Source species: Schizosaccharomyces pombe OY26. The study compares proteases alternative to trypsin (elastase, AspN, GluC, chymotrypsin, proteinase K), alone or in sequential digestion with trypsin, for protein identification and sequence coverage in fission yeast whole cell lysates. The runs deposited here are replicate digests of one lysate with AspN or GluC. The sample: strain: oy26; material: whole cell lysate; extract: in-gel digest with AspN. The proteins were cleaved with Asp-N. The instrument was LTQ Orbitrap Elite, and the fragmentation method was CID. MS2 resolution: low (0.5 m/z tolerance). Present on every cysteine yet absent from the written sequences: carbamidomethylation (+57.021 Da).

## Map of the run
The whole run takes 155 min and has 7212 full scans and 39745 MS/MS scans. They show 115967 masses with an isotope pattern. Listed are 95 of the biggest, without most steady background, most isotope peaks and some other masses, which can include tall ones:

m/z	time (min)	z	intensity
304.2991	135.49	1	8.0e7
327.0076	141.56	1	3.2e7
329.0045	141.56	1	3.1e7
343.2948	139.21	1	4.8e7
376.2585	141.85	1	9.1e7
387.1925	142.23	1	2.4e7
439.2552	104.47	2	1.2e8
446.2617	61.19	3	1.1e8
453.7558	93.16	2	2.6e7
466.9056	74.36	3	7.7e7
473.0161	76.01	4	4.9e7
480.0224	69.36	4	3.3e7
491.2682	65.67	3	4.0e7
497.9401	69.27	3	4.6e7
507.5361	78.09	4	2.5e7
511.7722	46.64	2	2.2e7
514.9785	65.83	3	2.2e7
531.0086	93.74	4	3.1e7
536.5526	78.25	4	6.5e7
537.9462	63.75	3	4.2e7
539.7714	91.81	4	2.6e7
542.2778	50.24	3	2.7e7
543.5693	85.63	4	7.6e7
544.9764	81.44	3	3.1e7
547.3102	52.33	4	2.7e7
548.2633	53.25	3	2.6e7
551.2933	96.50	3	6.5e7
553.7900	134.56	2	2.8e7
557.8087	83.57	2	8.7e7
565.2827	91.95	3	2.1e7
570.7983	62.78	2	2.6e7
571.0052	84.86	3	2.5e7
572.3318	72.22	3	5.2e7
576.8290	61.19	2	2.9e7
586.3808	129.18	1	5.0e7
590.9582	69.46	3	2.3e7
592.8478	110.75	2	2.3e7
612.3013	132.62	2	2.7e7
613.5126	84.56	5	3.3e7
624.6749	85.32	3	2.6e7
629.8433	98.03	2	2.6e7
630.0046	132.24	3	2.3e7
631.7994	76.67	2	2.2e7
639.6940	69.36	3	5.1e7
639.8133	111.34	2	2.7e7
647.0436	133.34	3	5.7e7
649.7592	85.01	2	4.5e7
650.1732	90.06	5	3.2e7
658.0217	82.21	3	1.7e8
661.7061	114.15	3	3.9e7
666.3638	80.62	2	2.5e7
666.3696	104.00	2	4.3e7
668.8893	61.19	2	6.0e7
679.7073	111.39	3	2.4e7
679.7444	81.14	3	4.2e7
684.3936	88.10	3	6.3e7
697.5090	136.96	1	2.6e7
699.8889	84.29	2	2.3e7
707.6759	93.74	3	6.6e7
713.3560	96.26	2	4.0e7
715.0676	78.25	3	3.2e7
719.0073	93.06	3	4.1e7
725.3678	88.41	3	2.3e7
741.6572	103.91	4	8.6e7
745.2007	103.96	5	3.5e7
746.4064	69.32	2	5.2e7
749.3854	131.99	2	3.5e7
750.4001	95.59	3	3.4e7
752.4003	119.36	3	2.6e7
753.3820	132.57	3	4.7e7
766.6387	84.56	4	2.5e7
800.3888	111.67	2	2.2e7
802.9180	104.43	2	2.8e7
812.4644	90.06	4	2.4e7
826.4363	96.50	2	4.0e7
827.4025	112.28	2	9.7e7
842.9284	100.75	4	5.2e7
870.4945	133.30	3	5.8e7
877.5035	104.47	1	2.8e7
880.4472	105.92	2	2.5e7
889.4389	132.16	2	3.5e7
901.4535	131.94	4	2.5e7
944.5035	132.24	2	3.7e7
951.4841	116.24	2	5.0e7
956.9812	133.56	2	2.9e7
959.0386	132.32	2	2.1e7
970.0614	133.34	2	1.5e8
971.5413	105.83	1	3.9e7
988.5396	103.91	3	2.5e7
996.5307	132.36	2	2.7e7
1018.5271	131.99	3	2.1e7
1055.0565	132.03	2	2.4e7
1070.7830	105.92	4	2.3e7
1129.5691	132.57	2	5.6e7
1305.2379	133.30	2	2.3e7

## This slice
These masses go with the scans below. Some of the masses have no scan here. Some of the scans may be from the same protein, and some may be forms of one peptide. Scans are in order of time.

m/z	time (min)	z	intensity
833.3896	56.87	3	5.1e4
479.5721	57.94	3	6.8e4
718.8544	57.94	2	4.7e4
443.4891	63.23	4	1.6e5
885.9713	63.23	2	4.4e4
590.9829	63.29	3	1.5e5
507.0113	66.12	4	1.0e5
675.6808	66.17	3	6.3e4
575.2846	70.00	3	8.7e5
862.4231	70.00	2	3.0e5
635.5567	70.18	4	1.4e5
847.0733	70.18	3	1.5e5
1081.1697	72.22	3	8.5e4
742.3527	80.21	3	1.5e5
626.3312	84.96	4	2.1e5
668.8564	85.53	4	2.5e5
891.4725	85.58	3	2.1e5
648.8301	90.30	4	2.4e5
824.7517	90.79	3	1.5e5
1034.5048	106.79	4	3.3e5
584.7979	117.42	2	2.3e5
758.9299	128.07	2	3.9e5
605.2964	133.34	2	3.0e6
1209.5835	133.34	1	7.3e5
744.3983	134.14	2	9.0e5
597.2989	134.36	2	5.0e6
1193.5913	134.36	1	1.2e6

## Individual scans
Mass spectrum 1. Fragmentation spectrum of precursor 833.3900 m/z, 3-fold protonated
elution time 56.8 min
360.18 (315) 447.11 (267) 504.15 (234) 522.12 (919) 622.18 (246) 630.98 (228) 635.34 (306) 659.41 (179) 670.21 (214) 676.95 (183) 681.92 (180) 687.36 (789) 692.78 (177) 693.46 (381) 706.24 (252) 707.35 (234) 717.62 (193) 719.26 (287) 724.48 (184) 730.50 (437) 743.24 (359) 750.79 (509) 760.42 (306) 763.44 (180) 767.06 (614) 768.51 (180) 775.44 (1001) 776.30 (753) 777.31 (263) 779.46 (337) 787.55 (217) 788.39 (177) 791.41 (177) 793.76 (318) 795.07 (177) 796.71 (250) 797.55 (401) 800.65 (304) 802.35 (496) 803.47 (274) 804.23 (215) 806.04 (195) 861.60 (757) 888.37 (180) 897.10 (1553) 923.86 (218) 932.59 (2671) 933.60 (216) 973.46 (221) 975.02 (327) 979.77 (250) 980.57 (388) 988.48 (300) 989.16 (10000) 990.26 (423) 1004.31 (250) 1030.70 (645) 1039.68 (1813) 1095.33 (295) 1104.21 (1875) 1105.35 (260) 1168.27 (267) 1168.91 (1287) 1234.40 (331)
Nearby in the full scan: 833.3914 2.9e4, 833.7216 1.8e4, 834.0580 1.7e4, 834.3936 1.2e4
Call: AFNESQKQATETKEEAAITEESG
ID confidence: 0.99
Protein: Nascent polypeptide-associated complex subunit alpha (egd2, P87147)
Peaks accounted for: y5-H2O at 504.15, y5 at 522.12, y6 at 635.34, y7 at 706.24, b15^2 at 861.60, b16^2 at 897.10, b17^2 at 932.59, b18^2 at 989.16, b19^2 at 1039.68, b20^2 at 1104.21, b21^2 at 1168.91

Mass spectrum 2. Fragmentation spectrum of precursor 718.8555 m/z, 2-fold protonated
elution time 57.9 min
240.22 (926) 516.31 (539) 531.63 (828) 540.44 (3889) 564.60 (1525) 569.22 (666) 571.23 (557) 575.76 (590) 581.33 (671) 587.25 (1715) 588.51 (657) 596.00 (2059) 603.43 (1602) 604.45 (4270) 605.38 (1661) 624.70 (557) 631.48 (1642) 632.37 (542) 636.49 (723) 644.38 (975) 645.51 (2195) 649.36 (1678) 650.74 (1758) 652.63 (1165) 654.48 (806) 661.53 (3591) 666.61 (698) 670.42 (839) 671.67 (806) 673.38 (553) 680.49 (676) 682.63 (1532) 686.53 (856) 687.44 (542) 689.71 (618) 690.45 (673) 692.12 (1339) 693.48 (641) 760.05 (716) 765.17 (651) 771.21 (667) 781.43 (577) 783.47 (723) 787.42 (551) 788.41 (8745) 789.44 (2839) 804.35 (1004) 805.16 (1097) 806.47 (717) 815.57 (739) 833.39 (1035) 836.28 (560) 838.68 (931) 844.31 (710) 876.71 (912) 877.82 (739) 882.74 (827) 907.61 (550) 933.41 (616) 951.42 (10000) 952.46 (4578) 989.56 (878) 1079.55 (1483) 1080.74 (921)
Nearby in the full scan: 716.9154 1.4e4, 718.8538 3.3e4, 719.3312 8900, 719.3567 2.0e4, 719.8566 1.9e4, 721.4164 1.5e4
Call: DLEKYAIRGNEE
ID confidence: 0.99
Protein: RNA cytidine acetyltransferase (nat10, P87115)
Peaks accounted for: y9^2 at 540.44, y5-NH3 at 587.25, y10-H2O^2 at 596.00, y5 at 604.45, y5 M+1 at 605.38, b11^2 at 645.51, b5 at 649.36, y11^2 at 661.53, y7 at 788.41, y7 M+1 at 789.44, b7-H2O at 815.57, b7 at 833.39, y8-H2O at 933.41, y8 at 951.42, y8 M+1 at 952.46, b8 at 989.56, y9 at 1079.55, y9 M+1 at 1080.74

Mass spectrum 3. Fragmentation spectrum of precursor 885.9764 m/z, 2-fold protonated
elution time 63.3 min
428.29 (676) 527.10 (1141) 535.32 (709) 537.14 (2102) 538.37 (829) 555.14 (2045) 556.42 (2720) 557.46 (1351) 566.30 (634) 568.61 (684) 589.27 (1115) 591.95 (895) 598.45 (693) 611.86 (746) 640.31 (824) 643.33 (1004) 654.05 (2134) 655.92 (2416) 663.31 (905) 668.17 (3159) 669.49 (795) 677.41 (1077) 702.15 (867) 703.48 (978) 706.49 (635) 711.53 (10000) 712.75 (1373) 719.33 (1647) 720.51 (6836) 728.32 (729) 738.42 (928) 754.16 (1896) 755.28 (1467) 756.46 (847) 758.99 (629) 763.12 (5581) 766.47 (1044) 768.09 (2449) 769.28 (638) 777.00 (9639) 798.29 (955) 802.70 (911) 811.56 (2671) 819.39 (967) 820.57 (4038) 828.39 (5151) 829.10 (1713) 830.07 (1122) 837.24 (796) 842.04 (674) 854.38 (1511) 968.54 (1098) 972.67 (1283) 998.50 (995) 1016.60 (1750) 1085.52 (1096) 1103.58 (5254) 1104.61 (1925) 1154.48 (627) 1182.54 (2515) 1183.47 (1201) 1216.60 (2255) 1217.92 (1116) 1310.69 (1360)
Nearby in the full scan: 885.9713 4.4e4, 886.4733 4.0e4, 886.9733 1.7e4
Call: DSQSHISGRTLKEISL
ID confidence: 0.90
Protein: RNA cytidine acetyltransferase (nat10, P87115)
Peaks accounted for: a5 at 527.10, b10^2 at 535.32, b5-H2O at 537.14, b5 at 555.14, y5 at 589.27, a6 at 640.31, b12^2 at 655.92, b6 at 668.17, y12^2 at 677.41, b13^2 at 720.51, b7 at 755.28, b7 M+1 at 756.46, b14^2 at 777.00, b15^2 at 820.57, y15^2 at 828.39, b9 at 968.54, y9-H2O at 998.50, y9 at 1016.60, y10 at 1103.58, y10 M+1 at 1104.61, a11 at 1154.48, b11 at 1182.54, b11 M+1 at 1183.47, y11 at 1216.60, b12 at 1310.69

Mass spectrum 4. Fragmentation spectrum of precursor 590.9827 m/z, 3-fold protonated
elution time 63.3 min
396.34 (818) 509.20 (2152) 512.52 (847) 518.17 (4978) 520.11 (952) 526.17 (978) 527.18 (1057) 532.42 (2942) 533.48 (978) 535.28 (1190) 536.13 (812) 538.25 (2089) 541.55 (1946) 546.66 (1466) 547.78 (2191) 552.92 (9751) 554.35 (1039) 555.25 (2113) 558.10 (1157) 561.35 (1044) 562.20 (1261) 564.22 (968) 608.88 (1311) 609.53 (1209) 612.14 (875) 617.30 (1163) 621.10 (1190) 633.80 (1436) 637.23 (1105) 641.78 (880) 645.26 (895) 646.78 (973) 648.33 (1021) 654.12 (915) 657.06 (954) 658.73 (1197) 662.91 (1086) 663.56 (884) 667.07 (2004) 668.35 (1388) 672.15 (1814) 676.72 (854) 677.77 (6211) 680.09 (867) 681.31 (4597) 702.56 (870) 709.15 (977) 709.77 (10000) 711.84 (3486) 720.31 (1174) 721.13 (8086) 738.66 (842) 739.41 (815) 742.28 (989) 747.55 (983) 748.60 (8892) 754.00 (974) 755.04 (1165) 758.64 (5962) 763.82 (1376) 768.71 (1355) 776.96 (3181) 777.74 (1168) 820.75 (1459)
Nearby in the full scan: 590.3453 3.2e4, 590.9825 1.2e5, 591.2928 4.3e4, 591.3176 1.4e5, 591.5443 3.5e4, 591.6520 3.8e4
Same neutral mass as scan 3, at another charge and at about the same time. The peaks in common include that scan's b5, b6, b10^2, b14^2 and y12^2.
Call: DSQSHISGRTLKEISL
ID confidence: 0.99
Protein: RNA cytidine acetyltransferase (nat10, P87115)
Peaks accounted for: b10^2 at 535.28, b5 at 555.25, y11^2 at 608.88, b6 at 668.35, y12^2 at 677.77, y6 at 702.56, y13^2 at 721.13, b14^2 at 776.96

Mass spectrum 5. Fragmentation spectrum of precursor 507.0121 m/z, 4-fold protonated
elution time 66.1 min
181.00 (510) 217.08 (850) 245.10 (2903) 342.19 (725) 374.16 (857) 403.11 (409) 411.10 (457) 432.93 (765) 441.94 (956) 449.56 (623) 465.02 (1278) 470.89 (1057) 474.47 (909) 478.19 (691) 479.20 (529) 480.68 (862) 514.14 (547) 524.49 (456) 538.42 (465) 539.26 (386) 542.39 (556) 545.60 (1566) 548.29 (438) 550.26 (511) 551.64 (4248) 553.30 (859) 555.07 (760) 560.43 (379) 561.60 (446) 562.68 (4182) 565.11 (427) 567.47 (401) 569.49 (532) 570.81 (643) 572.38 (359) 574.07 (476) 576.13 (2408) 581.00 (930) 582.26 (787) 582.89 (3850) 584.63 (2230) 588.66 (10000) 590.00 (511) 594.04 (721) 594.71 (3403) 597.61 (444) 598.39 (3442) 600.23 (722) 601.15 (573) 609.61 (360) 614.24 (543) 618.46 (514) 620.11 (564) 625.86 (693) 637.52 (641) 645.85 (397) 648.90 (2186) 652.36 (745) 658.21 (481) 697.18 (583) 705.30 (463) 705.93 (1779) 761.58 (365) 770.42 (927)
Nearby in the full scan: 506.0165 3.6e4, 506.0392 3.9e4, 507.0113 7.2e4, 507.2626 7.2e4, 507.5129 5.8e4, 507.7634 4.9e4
Call: DEEIENTALQTEKIHVR
ID confidence: 0.99
Protein: RNA cytidine acetyltransferase (nat10, P87115)
Peaks accounted for: a2 at 217.08, b2 at 245.10, b3 at 374.16, y3 at 411.10, y7^2 at 441.94, y12^3 at 470.89, y14^3 at 551.64, y9-H2O^2 at 553.30, y9^2 at 562.68, b15^3 at 584.63, y15^3 at 594.71, y5 at 652.36, y13^2 at 770.42

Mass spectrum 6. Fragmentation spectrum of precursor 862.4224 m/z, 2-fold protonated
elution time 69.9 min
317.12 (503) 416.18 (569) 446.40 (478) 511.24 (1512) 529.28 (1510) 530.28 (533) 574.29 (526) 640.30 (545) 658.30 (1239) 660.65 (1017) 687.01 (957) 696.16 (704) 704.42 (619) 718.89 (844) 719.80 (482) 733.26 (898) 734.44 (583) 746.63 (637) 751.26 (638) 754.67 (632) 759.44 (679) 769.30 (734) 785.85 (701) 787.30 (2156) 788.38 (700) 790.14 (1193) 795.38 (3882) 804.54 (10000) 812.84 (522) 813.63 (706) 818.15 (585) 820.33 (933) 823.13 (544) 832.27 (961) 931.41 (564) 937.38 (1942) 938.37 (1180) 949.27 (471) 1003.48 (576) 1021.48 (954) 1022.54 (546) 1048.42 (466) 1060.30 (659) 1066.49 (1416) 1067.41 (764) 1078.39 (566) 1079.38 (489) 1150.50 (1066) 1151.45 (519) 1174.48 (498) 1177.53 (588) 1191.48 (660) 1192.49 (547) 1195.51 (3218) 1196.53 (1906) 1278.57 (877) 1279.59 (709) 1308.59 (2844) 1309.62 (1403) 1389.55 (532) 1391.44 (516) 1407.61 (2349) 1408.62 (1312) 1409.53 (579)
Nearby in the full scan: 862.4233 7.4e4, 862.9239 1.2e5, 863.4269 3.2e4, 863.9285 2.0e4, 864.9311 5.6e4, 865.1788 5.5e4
Call: DTAKIEESFEQEKAV
ID confidence: 0.99
Protein: Nascent polypeptide-associated complex subunit alpha (egd2, P87147)
Peaks accounted for: y3 at 317.12, b4 at 416.18, b5-H2O at 511.24, b5 at 529.28, b5 M+1 at 530.28, y5 at 574.29, b6-H2O at 640.30, b6 at 658.30, y12^2 at 718.89, b7-H2O at 769.30, b7 at 787.30, b7 M+1 at 788.38, y8 at 937.38, y8 M+1 at 938.37, b9-H2O at 1003.48, b9 at 1021.48, b9 M+1 at 1022.54, y9-H2O at 1048.42, y9 at 1066.49, y9 M+1 at 1067.41, b10 at 1150.50, b10 M+1 at 1151.45, y10-H2O at 1177.53, y10 at 1195.51, y10 M+1 at 1196.53, b11 at 1278.57, b11 M+1 at 1279.59, y11 at 1308.59, y11 M+1 at 1309.62, b12-H2O at 1389.55, b12 at 1407.61, b12 M+1 at 1408.62

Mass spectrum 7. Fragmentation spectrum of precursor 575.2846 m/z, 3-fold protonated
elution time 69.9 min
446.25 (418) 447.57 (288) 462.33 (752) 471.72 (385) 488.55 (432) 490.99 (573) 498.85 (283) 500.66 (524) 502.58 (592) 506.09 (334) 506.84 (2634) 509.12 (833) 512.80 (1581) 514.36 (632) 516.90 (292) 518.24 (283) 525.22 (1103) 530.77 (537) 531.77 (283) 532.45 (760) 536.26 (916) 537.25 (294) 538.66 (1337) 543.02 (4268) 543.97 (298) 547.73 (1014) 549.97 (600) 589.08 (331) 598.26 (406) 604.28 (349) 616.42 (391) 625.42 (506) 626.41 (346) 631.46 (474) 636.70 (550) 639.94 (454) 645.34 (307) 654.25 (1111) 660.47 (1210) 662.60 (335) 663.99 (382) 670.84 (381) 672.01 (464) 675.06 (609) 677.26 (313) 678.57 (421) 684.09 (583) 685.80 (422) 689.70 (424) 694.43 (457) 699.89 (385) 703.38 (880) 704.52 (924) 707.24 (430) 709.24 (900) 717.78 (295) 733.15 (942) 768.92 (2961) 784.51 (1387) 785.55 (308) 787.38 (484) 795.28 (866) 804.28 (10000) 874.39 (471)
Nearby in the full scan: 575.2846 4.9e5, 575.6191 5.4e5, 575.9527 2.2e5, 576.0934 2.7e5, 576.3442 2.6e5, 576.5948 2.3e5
Call: DTAKIEESFEQEKAV
ID confidence: 0.99
Protein: Nascent polypeptide-associated complex subunit alpha (egd2, P87147)
Peaks accounted for: y4 at 446.25, b13^3 at 512.80, y6 at 703.38, b12^2 at 704.52, b7 at 787.38, b14^2 at 804.28, b8 at 874.39

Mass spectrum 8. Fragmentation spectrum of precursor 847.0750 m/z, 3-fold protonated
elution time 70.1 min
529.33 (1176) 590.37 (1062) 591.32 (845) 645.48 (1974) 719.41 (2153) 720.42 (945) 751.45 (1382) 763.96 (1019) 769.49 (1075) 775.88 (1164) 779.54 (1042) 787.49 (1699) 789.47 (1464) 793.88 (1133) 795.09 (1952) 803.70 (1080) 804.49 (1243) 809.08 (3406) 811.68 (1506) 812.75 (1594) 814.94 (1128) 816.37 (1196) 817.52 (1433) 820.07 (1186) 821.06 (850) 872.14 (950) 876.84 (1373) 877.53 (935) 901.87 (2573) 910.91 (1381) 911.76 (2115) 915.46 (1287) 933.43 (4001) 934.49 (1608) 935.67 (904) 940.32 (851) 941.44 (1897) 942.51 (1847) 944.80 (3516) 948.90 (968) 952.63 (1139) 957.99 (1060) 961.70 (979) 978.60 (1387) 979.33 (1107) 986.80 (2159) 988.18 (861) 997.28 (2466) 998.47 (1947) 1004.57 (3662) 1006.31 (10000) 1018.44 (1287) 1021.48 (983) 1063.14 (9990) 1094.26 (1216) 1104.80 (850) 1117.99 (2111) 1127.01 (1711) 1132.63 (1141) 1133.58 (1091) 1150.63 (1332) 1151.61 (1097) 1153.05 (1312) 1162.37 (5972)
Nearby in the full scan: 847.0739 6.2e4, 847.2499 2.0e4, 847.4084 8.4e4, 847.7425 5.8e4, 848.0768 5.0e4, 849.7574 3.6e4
Compared with scan 6, this peptide measures about 815.37 Da heavier. Recurring here: that scan's b5, b7, b9 and b10. Shifted by that mass: scan 6's y3 to 1132.63 (y11 here).
Call: DTAKIEESFEQEKAVDETGVDAK
ID confidence: 0.99
Protein: Nascent polypeptide-associated complex subunit alpha (egd2, P87147)
Peaks accounted for: b5 at 529.33, y6 at 590.37, y7 at 719.41, y7 M+1 at 720.42, b7 at 787.49, y22^3 at 809.08, b16^2 at 910.91, y9 at 933.43, y9 M+1 at 934.49, y17^2 at 941.44, y10 at 1004.57, y18^2 at 1006.31, b9 at 1021.48, y11 at 1132.63, b10 at 1150.63, b10 M+1 at 1151.61, y21^2 at 1162.37

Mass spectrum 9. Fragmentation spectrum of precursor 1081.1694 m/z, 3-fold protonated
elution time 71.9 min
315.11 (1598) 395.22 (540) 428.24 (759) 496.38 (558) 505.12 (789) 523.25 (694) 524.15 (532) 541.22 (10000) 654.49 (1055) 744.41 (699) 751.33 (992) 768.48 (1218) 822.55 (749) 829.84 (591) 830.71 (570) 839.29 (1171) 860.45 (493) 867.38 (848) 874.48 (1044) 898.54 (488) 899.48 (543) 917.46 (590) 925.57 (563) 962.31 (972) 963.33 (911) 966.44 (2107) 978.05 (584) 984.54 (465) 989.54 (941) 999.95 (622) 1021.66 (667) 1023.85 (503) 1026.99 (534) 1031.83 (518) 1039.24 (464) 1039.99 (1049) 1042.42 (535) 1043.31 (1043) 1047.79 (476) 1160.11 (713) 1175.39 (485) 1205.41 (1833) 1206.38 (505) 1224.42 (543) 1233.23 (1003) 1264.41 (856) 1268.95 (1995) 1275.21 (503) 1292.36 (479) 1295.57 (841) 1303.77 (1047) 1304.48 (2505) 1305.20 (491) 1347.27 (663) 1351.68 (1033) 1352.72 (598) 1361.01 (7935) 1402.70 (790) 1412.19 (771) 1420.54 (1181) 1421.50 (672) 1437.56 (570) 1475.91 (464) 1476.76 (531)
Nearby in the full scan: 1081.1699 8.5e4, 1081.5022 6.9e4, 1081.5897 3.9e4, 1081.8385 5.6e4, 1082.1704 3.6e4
Against scan 1, the neutral mass is about 743.34 Da heavier. Moved by the same mass, divided by the ion's charge: that scan's b15^2 to 1233.23 (b22^2 here), b16^2 to 1268.95 (b23^2 here), b17^2 to 1304.48 (b24^2 here), b18^2 to 1361.01 (b25^2 here).
Call: DMAAQARAFNESQKQATETKEEAAITEESG
ID confidence: 0.90
Protein: Nascent polypeptide-associated complex subunit alpha (egd2, P87147)
Peaks accounted for: b7 at 744.41, b15^2 at 839.29, b16^2 at 874.48, b9 at 962.31, y18-H2O^2 at 966.44, b18^2 at 989.54, b19^2 at 1039.99, b11 at 1205.41, b11 M+1 at 1206.38, b22^2 at 1233.23, y12 at 1264.41, b23^2 at 1268.95, b12 at 1292.36, b24-NH3^2 or b24-H2O^2 at 1295.57, b24^2 at 1304.48, b25-H2O^2 at 1351.68, b25^2 at 1361.01, b13 at 1420.54, b13 M+1 at 1421.50

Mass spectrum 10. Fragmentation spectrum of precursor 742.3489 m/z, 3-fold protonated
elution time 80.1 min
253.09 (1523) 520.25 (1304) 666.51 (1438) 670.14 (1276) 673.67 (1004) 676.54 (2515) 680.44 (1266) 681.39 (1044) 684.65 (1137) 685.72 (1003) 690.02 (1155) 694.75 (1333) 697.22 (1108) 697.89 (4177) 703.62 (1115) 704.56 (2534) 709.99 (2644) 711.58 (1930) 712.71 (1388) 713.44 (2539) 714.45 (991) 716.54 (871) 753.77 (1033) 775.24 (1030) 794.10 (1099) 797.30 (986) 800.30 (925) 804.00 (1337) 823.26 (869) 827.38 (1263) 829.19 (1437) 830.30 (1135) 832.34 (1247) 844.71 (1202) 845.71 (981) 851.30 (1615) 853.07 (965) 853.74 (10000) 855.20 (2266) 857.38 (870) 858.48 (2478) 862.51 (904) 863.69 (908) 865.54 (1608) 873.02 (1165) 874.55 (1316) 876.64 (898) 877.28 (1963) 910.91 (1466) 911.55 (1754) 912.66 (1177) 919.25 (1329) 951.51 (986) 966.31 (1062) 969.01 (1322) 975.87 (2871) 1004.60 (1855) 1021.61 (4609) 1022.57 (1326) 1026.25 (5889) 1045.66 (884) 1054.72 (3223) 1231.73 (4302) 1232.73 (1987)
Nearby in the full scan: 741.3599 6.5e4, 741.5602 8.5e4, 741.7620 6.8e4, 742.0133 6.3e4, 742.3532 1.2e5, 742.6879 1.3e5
Compared with scan 7, this peptide measures about 501.19 Da heavier. The peaks in common include scan 7's b8, b12^2 and b14^2.
Call: DTAKIEESFEQEKAVDETGV
ID confidence: 0.90
Protein: Nascent polypeptide-associated complex subunit alpha (egd2, P87147)
Peaks accounted for: y5 at 520.25, y12^2 at 676.54, b12^2 at 704.56, b14^2 at 804.00, b15^2 at 853.74, b8-NH3 at 857.38, b8 at 874.55, b16^2 at 910.91, b9 at 1021.61, b9 M+1 at 1022.57, b18^2 at 1026.25, b19-H2O^2 at 1045.66, b19^2 at 1054.72

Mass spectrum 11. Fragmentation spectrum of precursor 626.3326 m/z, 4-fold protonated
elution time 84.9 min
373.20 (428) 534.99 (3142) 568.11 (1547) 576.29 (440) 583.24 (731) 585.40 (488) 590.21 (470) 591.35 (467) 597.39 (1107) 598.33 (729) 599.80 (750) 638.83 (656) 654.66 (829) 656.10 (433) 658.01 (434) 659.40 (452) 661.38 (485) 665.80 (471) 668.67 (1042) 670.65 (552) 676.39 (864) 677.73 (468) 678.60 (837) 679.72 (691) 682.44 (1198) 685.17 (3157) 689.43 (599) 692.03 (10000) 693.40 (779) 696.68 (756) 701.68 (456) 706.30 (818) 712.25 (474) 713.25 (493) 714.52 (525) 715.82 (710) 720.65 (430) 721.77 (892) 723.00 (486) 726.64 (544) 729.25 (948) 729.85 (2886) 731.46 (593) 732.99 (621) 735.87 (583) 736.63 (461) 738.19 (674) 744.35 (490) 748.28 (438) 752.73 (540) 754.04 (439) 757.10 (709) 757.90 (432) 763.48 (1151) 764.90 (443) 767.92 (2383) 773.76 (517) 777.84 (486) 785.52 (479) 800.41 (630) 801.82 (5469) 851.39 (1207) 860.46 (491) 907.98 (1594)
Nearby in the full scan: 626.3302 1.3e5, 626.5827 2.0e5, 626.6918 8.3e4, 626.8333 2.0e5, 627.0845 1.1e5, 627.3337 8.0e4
Call: DSNICVLVPTAEKNKLEMRTLA
ID confidence: 0.90
Protein: SNF1-like protein kinase ssp2 (ssp2, O74536)
Peaks accounted for: y14^3 at 534.99, b5 at 590.21, b6 at 689.43, y18^3 at 692.03, y14^2 at 801.82, y15^2 at 851.39, y16^2 at 907.98

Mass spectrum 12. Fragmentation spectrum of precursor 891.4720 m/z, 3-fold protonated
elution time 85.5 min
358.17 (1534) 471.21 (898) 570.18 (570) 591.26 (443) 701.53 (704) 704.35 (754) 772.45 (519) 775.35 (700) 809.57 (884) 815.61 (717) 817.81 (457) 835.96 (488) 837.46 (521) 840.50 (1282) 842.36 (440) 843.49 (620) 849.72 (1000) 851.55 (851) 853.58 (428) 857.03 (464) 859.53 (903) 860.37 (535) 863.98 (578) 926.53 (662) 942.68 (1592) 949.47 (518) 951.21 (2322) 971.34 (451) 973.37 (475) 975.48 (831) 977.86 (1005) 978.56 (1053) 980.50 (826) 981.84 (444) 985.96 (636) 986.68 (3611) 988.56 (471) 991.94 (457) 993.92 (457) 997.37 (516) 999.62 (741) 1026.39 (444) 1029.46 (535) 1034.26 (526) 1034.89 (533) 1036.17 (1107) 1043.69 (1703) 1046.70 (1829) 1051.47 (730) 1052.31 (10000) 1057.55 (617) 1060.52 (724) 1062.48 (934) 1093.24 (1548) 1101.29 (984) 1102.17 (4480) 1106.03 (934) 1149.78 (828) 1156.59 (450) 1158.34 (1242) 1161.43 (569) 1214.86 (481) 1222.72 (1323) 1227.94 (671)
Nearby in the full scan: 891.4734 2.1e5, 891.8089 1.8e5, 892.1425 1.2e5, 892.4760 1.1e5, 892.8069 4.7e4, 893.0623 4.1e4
Call: DIELVMAQANVSRAKAVTALKENNS
ID confidence: 0.99
Protein: Nascent polypeptide-associated complex subunit alpha (egd2, P87147)
Peaks accounted for: b3 at 358.17, b4 at 471.21, b5 at 570.18, y5 at 591.26, y6 at 704.35, b7 at 772.45, y7 at 775.35, b16-H2O^2 at 840.50, b16^2 at 849.72, y16^2 at 851.55, y8-NH3 at 859.53, y8-NH3 M+1 at 860.37, b18^2 at 949.47, y18^2 at 951.21, b9 at 971.34, y9 at 975.48, y19^2 at 986.68, y10 at 1046.70, y20^2 at 1052.31, b21^2 at 1106.03, y22^2 at 1158.34, y23^2 at 1222.72

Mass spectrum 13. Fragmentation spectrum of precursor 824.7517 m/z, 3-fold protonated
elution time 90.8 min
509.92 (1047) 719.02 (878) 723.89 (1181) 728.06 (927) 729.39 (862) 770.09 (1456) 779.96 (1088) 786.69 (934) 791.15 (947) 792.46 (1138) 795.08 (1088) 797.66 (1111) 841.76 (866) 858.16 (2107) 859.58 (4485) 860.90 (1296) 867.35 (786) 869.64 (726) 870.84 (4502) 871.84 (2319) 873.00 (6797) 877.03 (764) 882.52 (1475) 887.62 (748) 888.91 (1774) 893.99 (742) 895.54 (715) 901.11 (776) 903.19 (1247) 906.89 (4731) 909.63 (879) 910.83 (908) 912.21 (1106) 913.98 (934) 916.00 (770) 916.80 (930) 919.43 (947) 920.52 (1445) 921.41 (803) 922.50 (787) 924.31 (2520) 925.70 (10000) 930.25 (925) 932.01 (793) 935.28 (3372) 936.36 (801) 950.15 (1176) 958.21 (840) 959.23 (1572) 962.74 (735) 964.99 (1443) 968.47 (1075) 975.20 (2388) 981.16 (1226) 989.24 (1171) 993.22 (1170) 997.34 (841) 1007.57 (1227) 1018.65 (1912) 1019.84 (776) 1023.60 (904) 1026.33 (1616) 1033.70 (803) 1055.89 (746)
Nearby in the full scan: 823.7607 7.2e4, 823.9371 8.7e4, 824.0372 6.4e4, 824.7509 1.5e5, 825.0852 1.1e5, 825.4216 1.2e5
Call: DPTLEGPRWTVSDPPTYAKQTI
ID confidence: 0.90
Protein: SNF1-like protein kinase ssp2 (ssp2, O74536)
Peaks accounted for: b13^2 at 728.06, y15-H2O^2 at 873.00, y17^2 at 959.23, y9 at 1018.65, y9 M+1 at 1019.84, y18^2 at 1023.60

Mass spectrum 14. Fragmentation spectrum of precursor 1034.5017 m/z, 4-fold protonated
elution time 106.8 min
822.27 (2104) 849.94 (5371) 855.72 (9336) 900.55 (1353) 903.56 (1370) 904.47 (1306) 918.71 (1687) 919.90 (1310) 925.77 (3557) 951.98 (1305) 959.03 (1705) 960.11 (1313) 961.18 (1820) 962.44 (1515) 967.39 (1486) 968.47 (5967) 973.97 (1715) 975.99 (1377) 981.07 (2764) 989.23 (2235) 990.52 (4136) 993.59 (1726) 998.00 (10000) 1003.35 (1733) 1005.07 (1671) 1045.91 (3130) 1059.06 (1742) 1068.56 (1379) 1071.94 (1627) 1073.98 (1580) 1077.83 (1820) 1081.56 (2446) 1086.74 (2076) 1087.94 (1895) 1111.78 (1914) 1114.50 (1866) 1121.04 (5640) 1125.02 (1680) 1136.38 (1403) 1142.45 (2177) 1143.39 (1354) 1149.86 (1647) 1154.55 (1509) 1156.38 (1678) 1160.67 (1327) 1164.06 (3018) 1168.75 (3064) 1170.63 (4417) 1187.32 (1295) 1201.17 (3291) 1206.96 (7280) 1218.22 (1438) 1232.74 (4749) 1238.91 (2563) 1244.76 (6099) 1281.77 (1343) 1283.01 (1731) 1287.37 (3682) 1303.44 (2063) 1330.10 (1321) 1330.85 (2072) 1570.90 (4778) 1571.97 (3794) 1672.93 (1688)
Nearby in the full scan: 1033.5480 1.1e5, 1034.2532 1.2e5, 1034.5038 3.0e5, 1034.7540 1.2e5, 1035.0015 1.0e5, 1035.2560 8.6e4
Call: DIEEELGSNKKTESSNSKLPEFTPLQQSLEEELQEGA isolated at M+1
ID confidence: 0.50
Lower-ranked matches: DIEEELGSN(+0.98)KKTESSNSKLPEFTPLQQSLEEELQEGA, probability 0.15; DIEEELGSNKKTESSN(+0.98)SKLPEFTPLQQSLEEELQEGA, probability 0.15; another sequence or form, probability 0.20
Protein: RNA cytidine acetyltransferase (nat10, P87115)
Fragments explained for the first candidate: b23^3 at 855.72, b25^3 at 925.77, b26^3 at 968.47, b18^2 at 989.23, b19^2 at 1045.91, b29^3 at 1077.83, y21^2 at 1187.32, b32^3 at 1206.96, b23^2 at 1283.01, b34^3 or y23^2 at 1287.37, y14 at 1570.90, y14 M+1 at 1571.97

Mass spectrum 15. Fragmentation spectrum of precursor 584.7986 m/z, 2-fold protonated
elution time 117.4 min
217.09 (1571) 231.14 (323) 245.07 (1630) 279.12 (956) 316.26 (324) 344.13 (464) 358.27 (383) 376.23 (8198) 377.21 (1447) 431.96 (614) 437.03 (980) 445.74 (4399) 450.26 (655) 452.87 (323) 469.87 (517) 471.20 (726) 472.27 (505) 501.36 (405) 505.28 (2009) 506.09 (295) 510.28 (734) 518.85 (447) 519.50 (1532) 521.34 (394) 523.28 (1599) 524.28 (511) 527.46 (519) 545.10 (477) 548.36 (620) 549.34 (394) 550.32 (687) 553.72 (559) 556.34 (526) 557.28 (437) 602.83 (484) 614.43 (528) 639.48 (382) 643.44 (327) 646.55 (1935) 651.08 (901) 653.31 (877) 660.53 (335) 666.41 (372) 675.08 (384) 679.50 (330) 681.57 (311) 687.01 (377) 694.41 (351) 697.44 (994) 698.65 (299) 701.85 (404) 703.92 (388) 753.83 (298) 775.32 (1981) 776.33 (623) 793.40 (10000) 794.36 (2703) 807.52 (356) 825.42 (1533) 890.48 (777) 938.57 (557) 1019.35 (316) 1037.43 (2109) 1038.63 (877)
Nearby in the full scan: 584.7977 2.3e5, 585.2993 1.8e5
Call: DDLKSSFPFL
ID confidence: 0.99
Protein: SNF1-like protein kinase ssp2 (ssp2, O74536)
Peaks accounted for: b2 at 231.14, y2 at 279.12, a3 at 316.26, b3 at 344.13, y3-H2O at 358.27, y3 at 376.23, y3 M+1 at 377.21, b8^2 at 445.74, y4-H2O at 505.28, y4-H2O M+1 at 506.09, b9^2 at 519.50, y4 at 523.28, y4 M+1 at 524.28, b6 at 646.55, y6-H2O at 679.50, y6 at 697.44, b7-H2O at 775.32, b7 at 793.40, b7 M+1 at 794.36, y7-H2O at 807.52, y7 at 825.42, b8 at 890.48, y8 at 938.57, b9 at 1037.43, b9 M+1 at 1038.63

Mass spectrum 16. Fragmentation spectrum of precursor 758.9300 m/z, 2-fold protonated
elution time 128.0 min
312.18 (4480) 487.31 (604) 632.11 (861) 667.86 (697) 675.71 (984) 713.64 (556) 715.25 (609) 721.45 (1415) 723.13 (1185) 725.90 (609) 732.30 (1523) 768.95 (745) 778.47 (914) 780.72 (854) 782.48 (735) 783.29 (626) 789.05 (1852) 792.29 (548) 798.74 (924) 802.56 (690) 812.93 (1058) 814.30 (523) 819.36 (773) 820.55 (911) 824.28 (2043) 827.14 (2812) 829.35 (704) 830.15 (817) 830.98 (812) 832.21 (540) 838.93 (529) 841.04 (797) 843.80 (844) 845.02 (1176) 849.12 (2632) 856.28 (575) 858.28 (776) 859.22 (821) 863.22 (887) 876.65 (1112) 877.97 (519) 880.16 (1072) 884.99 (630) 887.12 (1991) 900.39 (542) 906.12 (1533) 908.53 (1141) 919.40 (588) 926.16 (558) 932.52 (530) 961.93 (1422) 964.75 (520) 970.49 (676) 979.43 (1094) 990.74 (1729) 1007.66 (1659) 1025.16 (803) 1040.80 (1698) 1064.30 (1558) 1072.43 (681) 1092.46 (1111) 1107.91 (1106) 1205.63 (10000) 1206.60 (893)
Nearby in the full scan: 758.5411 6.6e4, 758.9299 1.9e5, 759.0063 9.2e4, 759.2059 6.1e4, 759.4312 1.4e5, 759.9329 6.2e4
Call: DAPAHQLFVLLPPV
ID confidence: 0.70
Lower-ranked matches: another sequence or form, probability 0.30
Protein: RNA cytidine acetyltransferase (nat10, P87115), if the peptide is right
Peaks accounted for: y3 at 312.18, b7-H2O at 715.25, b9 at 979.43, b10 at 1092.46, b11 at 1205.63, b11 M+1 at 1206.60

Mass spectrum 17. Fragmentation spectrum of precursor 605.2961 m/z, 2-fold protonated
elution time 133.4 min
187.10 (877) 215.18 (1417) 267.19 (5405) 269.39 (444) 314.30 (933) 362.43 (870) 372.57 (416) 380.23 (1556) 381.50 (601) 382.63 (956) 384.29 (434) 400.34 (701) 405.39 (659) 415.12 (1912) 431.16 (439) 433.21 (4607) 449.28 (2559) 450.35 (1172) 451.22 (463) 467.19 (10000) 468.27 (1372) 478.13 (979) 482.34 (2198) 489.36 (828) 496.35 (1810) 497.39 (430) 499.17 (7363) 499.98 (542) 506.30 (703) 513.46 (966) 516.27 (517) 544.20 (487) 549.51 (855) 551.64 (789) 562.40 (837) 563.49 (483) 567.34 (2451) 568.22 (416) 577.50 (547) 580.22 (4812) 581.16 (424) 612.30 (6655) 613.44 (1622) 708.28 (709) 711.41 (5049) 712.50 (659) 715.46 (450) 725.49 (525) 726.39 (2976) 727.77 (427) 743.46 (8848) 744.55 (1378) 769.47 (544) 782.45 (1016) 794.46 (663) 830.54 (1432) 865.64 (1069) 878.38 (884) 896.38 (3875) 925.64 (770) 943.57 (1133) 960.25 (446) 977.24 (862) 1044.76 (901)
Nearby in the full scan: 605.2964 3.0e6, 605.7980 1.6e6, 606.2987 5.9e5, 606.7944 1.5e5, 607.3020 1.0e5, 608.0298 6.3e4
Call: DVVNAIMSLTM(+15.99)
ID confidence: 0.99
Protein: Nascent polypeptide-associated complex subunit alpha (egd2, P87147)
Peaks accounted for: a2 at 187.10, b2 at 215.18, y2 at 267.19, b3 at 314.30, y3 at 380.23, a4 at 400.34, y4-H2O at 449.28, y4 at 467.19, y4 M+1 at 468.27, b5-NH3 at 482.34, b5 at 499.17, b5 M+1 at 499.98, b6 at 612.30, b6 M+1 at 613.44, y6 at 711.41, y6 M+1 at 712.50, a7 at 715.46, b7-H2O at 725.49, b7-NH3 at 726.39, b7 at 743.46, b7 M+1 at 744.55, y7 at 782.45, b8 at 830.54, y8-H2O at 878.38, y8 at 896.38, b9-H2O at 925.64, b9 at 943.57

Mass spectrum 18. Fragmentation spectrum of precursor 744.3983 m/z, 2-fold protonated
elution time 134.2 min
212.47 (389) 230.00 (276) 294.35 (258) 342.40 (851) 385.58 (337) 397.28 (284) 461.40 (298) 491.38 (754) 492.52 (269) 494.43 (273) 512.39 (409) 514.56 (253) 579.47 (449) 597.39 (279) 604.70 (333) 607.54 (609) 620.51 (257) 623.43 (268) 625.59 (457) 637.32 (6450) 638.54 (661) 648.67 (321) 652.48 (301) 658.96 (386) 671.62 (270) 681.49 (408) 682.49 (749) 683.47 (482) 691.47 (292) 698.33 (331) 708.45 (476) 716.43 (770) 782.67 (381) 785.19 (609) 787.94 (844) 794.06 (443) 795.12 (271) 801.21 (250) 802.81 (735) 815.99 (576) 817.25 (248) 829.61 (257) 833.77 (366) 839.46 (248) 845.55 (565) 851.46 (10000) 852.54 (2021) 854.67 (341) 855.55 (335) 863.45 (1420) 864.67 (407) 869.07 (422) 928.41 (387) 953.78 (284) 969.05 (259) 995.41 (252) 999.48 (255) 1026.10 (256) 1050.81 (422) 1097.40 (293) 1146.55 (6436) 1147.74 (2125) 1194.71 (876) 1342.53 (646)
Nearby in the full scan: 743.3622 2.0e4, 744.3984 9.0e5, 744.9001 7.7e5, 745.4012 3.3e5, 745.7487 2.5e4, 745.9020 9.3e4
Call: DLIPWLISQQFQ
ID confidence: 0.90
Protein: RNA cytidine acetyltransferase (nat10, P87115)
Peaks accounted for: y2 at 294.35, b3 at 342.40, a5 at 597.39, y5 at 637.32, y7-H2O at 845.55, b7 at 851.46, b7 M+1 at 852.54, y7 at 863.45, y9 at 1146.55, y9 M+1 at 1147.74, b10 at 1194.71

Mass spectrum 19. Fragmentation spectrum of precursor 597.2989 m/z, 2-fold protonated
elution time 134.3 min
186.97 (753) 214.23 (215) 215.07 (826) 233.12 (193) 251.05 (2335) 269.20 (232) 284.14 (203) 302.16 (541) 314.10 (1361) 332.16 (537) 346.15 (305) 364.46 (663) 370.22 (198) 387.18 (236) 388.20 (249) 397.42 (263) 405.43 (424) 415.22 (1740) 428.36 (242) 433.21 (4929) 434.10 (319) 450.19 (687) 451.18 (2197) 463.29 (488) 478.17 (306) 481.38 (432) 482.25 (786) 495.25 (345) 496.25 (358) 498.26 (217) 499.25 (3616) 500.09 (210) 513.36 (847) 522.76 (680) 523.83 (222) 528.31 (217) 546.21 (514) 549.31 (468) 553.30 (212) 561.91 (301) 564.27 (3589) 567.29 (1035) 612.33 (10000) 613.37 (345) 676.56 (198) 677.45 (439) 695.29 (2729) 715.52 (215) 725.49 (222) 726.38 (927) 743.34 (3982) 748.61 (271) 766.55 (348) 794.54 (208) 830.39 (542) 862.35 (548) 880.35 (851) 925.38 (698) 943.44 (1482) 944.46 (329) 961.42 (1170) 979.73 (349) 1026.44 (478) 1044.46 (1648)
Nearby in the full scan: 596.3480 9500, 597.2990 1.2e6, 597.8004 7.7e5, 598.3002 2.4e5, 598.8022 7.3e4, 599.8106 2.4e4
Compared with scan 17, the neutral mass is about 15.99 Da lighter. The peaks in common include that scan's b2, b3, b5, b6, b7, b8 and b9. Shifted by that mass: scan 17's y2 to 251.05, y4 to 451.18, y6 to 695.29, y8 to 880.35.
Call: DVVNAIMSLTM
ID confidence: 0.99
Protein: Nascent polypeptide-associated complex subunit alpha (egd2, P87147)
Peaks accounted for: a2 at 186.97, b2 at 215.07, y2-H2O at 233.12, y2 at 251.05, b3 at 314.10, y3-H2O at 346.15, y4-H2O at 433.21, y4-H2O M+1 at 434.10, y4 at 451.18, b5-NH3 at 482.25, b5 at 499.25, b5 M+1 at 500.09, b6 at 612.33, b6 M+1 at 613.37, y6 at 695.29, b7-NH3 at 726.38, b7 at 743.34, b8 at 830.39, y8-H2O at 862.35, y8 at 880.35, b9-H2O at 925.38, b9 at 943.44, b9 M+1 at 944.46, y9-H2O at 961.42, b10-H2O at 1026.44, b10 at 1044.46

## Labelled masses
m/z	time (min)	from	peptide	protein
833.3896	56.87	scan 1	AFNESQKQATETKEEAAITEESG	egd2
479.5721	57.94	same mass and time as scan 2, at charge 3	DLEKYAIRGNEE	nat10
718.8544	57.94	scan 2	DLEKYAIRGNEE	nat10
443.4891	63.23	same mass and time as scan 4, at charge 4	DSQSHISGRTLKEISL	nat10
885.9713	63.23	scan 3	DSQSHISGRTLKEISL	nat10
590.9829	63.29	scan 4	DSQSHISGRTLKEISL	nat10
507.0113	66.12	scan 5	DEEIENTALQTEKIHVR	nat10
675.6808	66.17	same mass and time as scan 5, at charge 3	DEEIENTALQTEKIHVR	nat10
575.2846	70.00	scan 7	DTAKIEESFEQEKAV	egd2
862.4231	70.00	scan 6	DTAKIEESFEQEKAV	egd2
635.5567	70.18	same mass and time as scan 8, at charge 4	DTAKIEESFEQEKAVDETGVDAK	egd2
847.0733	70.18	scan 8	DTAKIEESFEQEKAVDETGVDAK	egd2
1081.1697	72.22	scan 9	DMAAQARAFNESQKQATETKEEAAITEESG	egd2
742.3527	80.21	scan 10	DTAKIEESFEQEKAVDETGV	egd2
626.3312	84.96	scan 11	DSNICVLVPTAEKNKLEMRTLA	ssp2
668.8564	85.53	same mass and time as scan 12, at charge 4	DIELVMAQANVSRAKAVTALKENNS	egd2
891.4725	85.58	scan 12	DIELVMAQANVSRAKAVTALKENNS	egd2
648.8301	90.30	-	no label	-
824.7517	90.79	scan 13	DPTLEGPRWTVSDPPTYAKQTI	ssp2
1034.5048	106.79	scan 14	DIEEELGSNKKTESSNSKLPEFTPLQQSLEEELQEGA isolated at M+1 (uncertain)	nat10
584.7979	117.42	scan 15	DDLKSSFPFL	ssp2
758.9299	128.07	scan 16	DAPAHQLFVLLPPV (uncertain)	nat10, if the peptide is right
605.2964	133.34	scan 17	DVVNAIMSLTM(+15.99)	egd2
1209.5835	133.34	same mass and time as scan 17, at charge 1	DVVNAIMSLTM(+15.99)	egd2
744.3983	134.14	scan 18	DLIPWLISQQFQ	nat10
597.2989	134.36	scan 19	DVVNAIMSLTM	egd2
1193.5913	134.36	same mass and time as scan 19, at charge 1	DVVNAIMSLTM	egd2

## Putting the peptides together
- Scans 1, 6, 7, 8, 9, 10, 12, 17 and 19: 7 peptides of Nascent polypeptide-associated complex subunit alpha (egd2, P87147). These scans cover residues 80-109 and 115-173 of its 173 residues.
- Scans 2, 3, 4, 5, 14 and 18: 5 peptides of RNA cytidine acetyltransferase (nat10, P87115). These scans cover residues 445-460, 600-611, 672-688, 916-952 and 971-982 of its 1033 residues. Scan 16 may belong here too.
- Scans 11, 13 and 15: 3 peptides of SNF1-like protein kinase ssp2 (ssp2, O74536). These scans cover residues 388-431 and 554-563 of its 576 residues.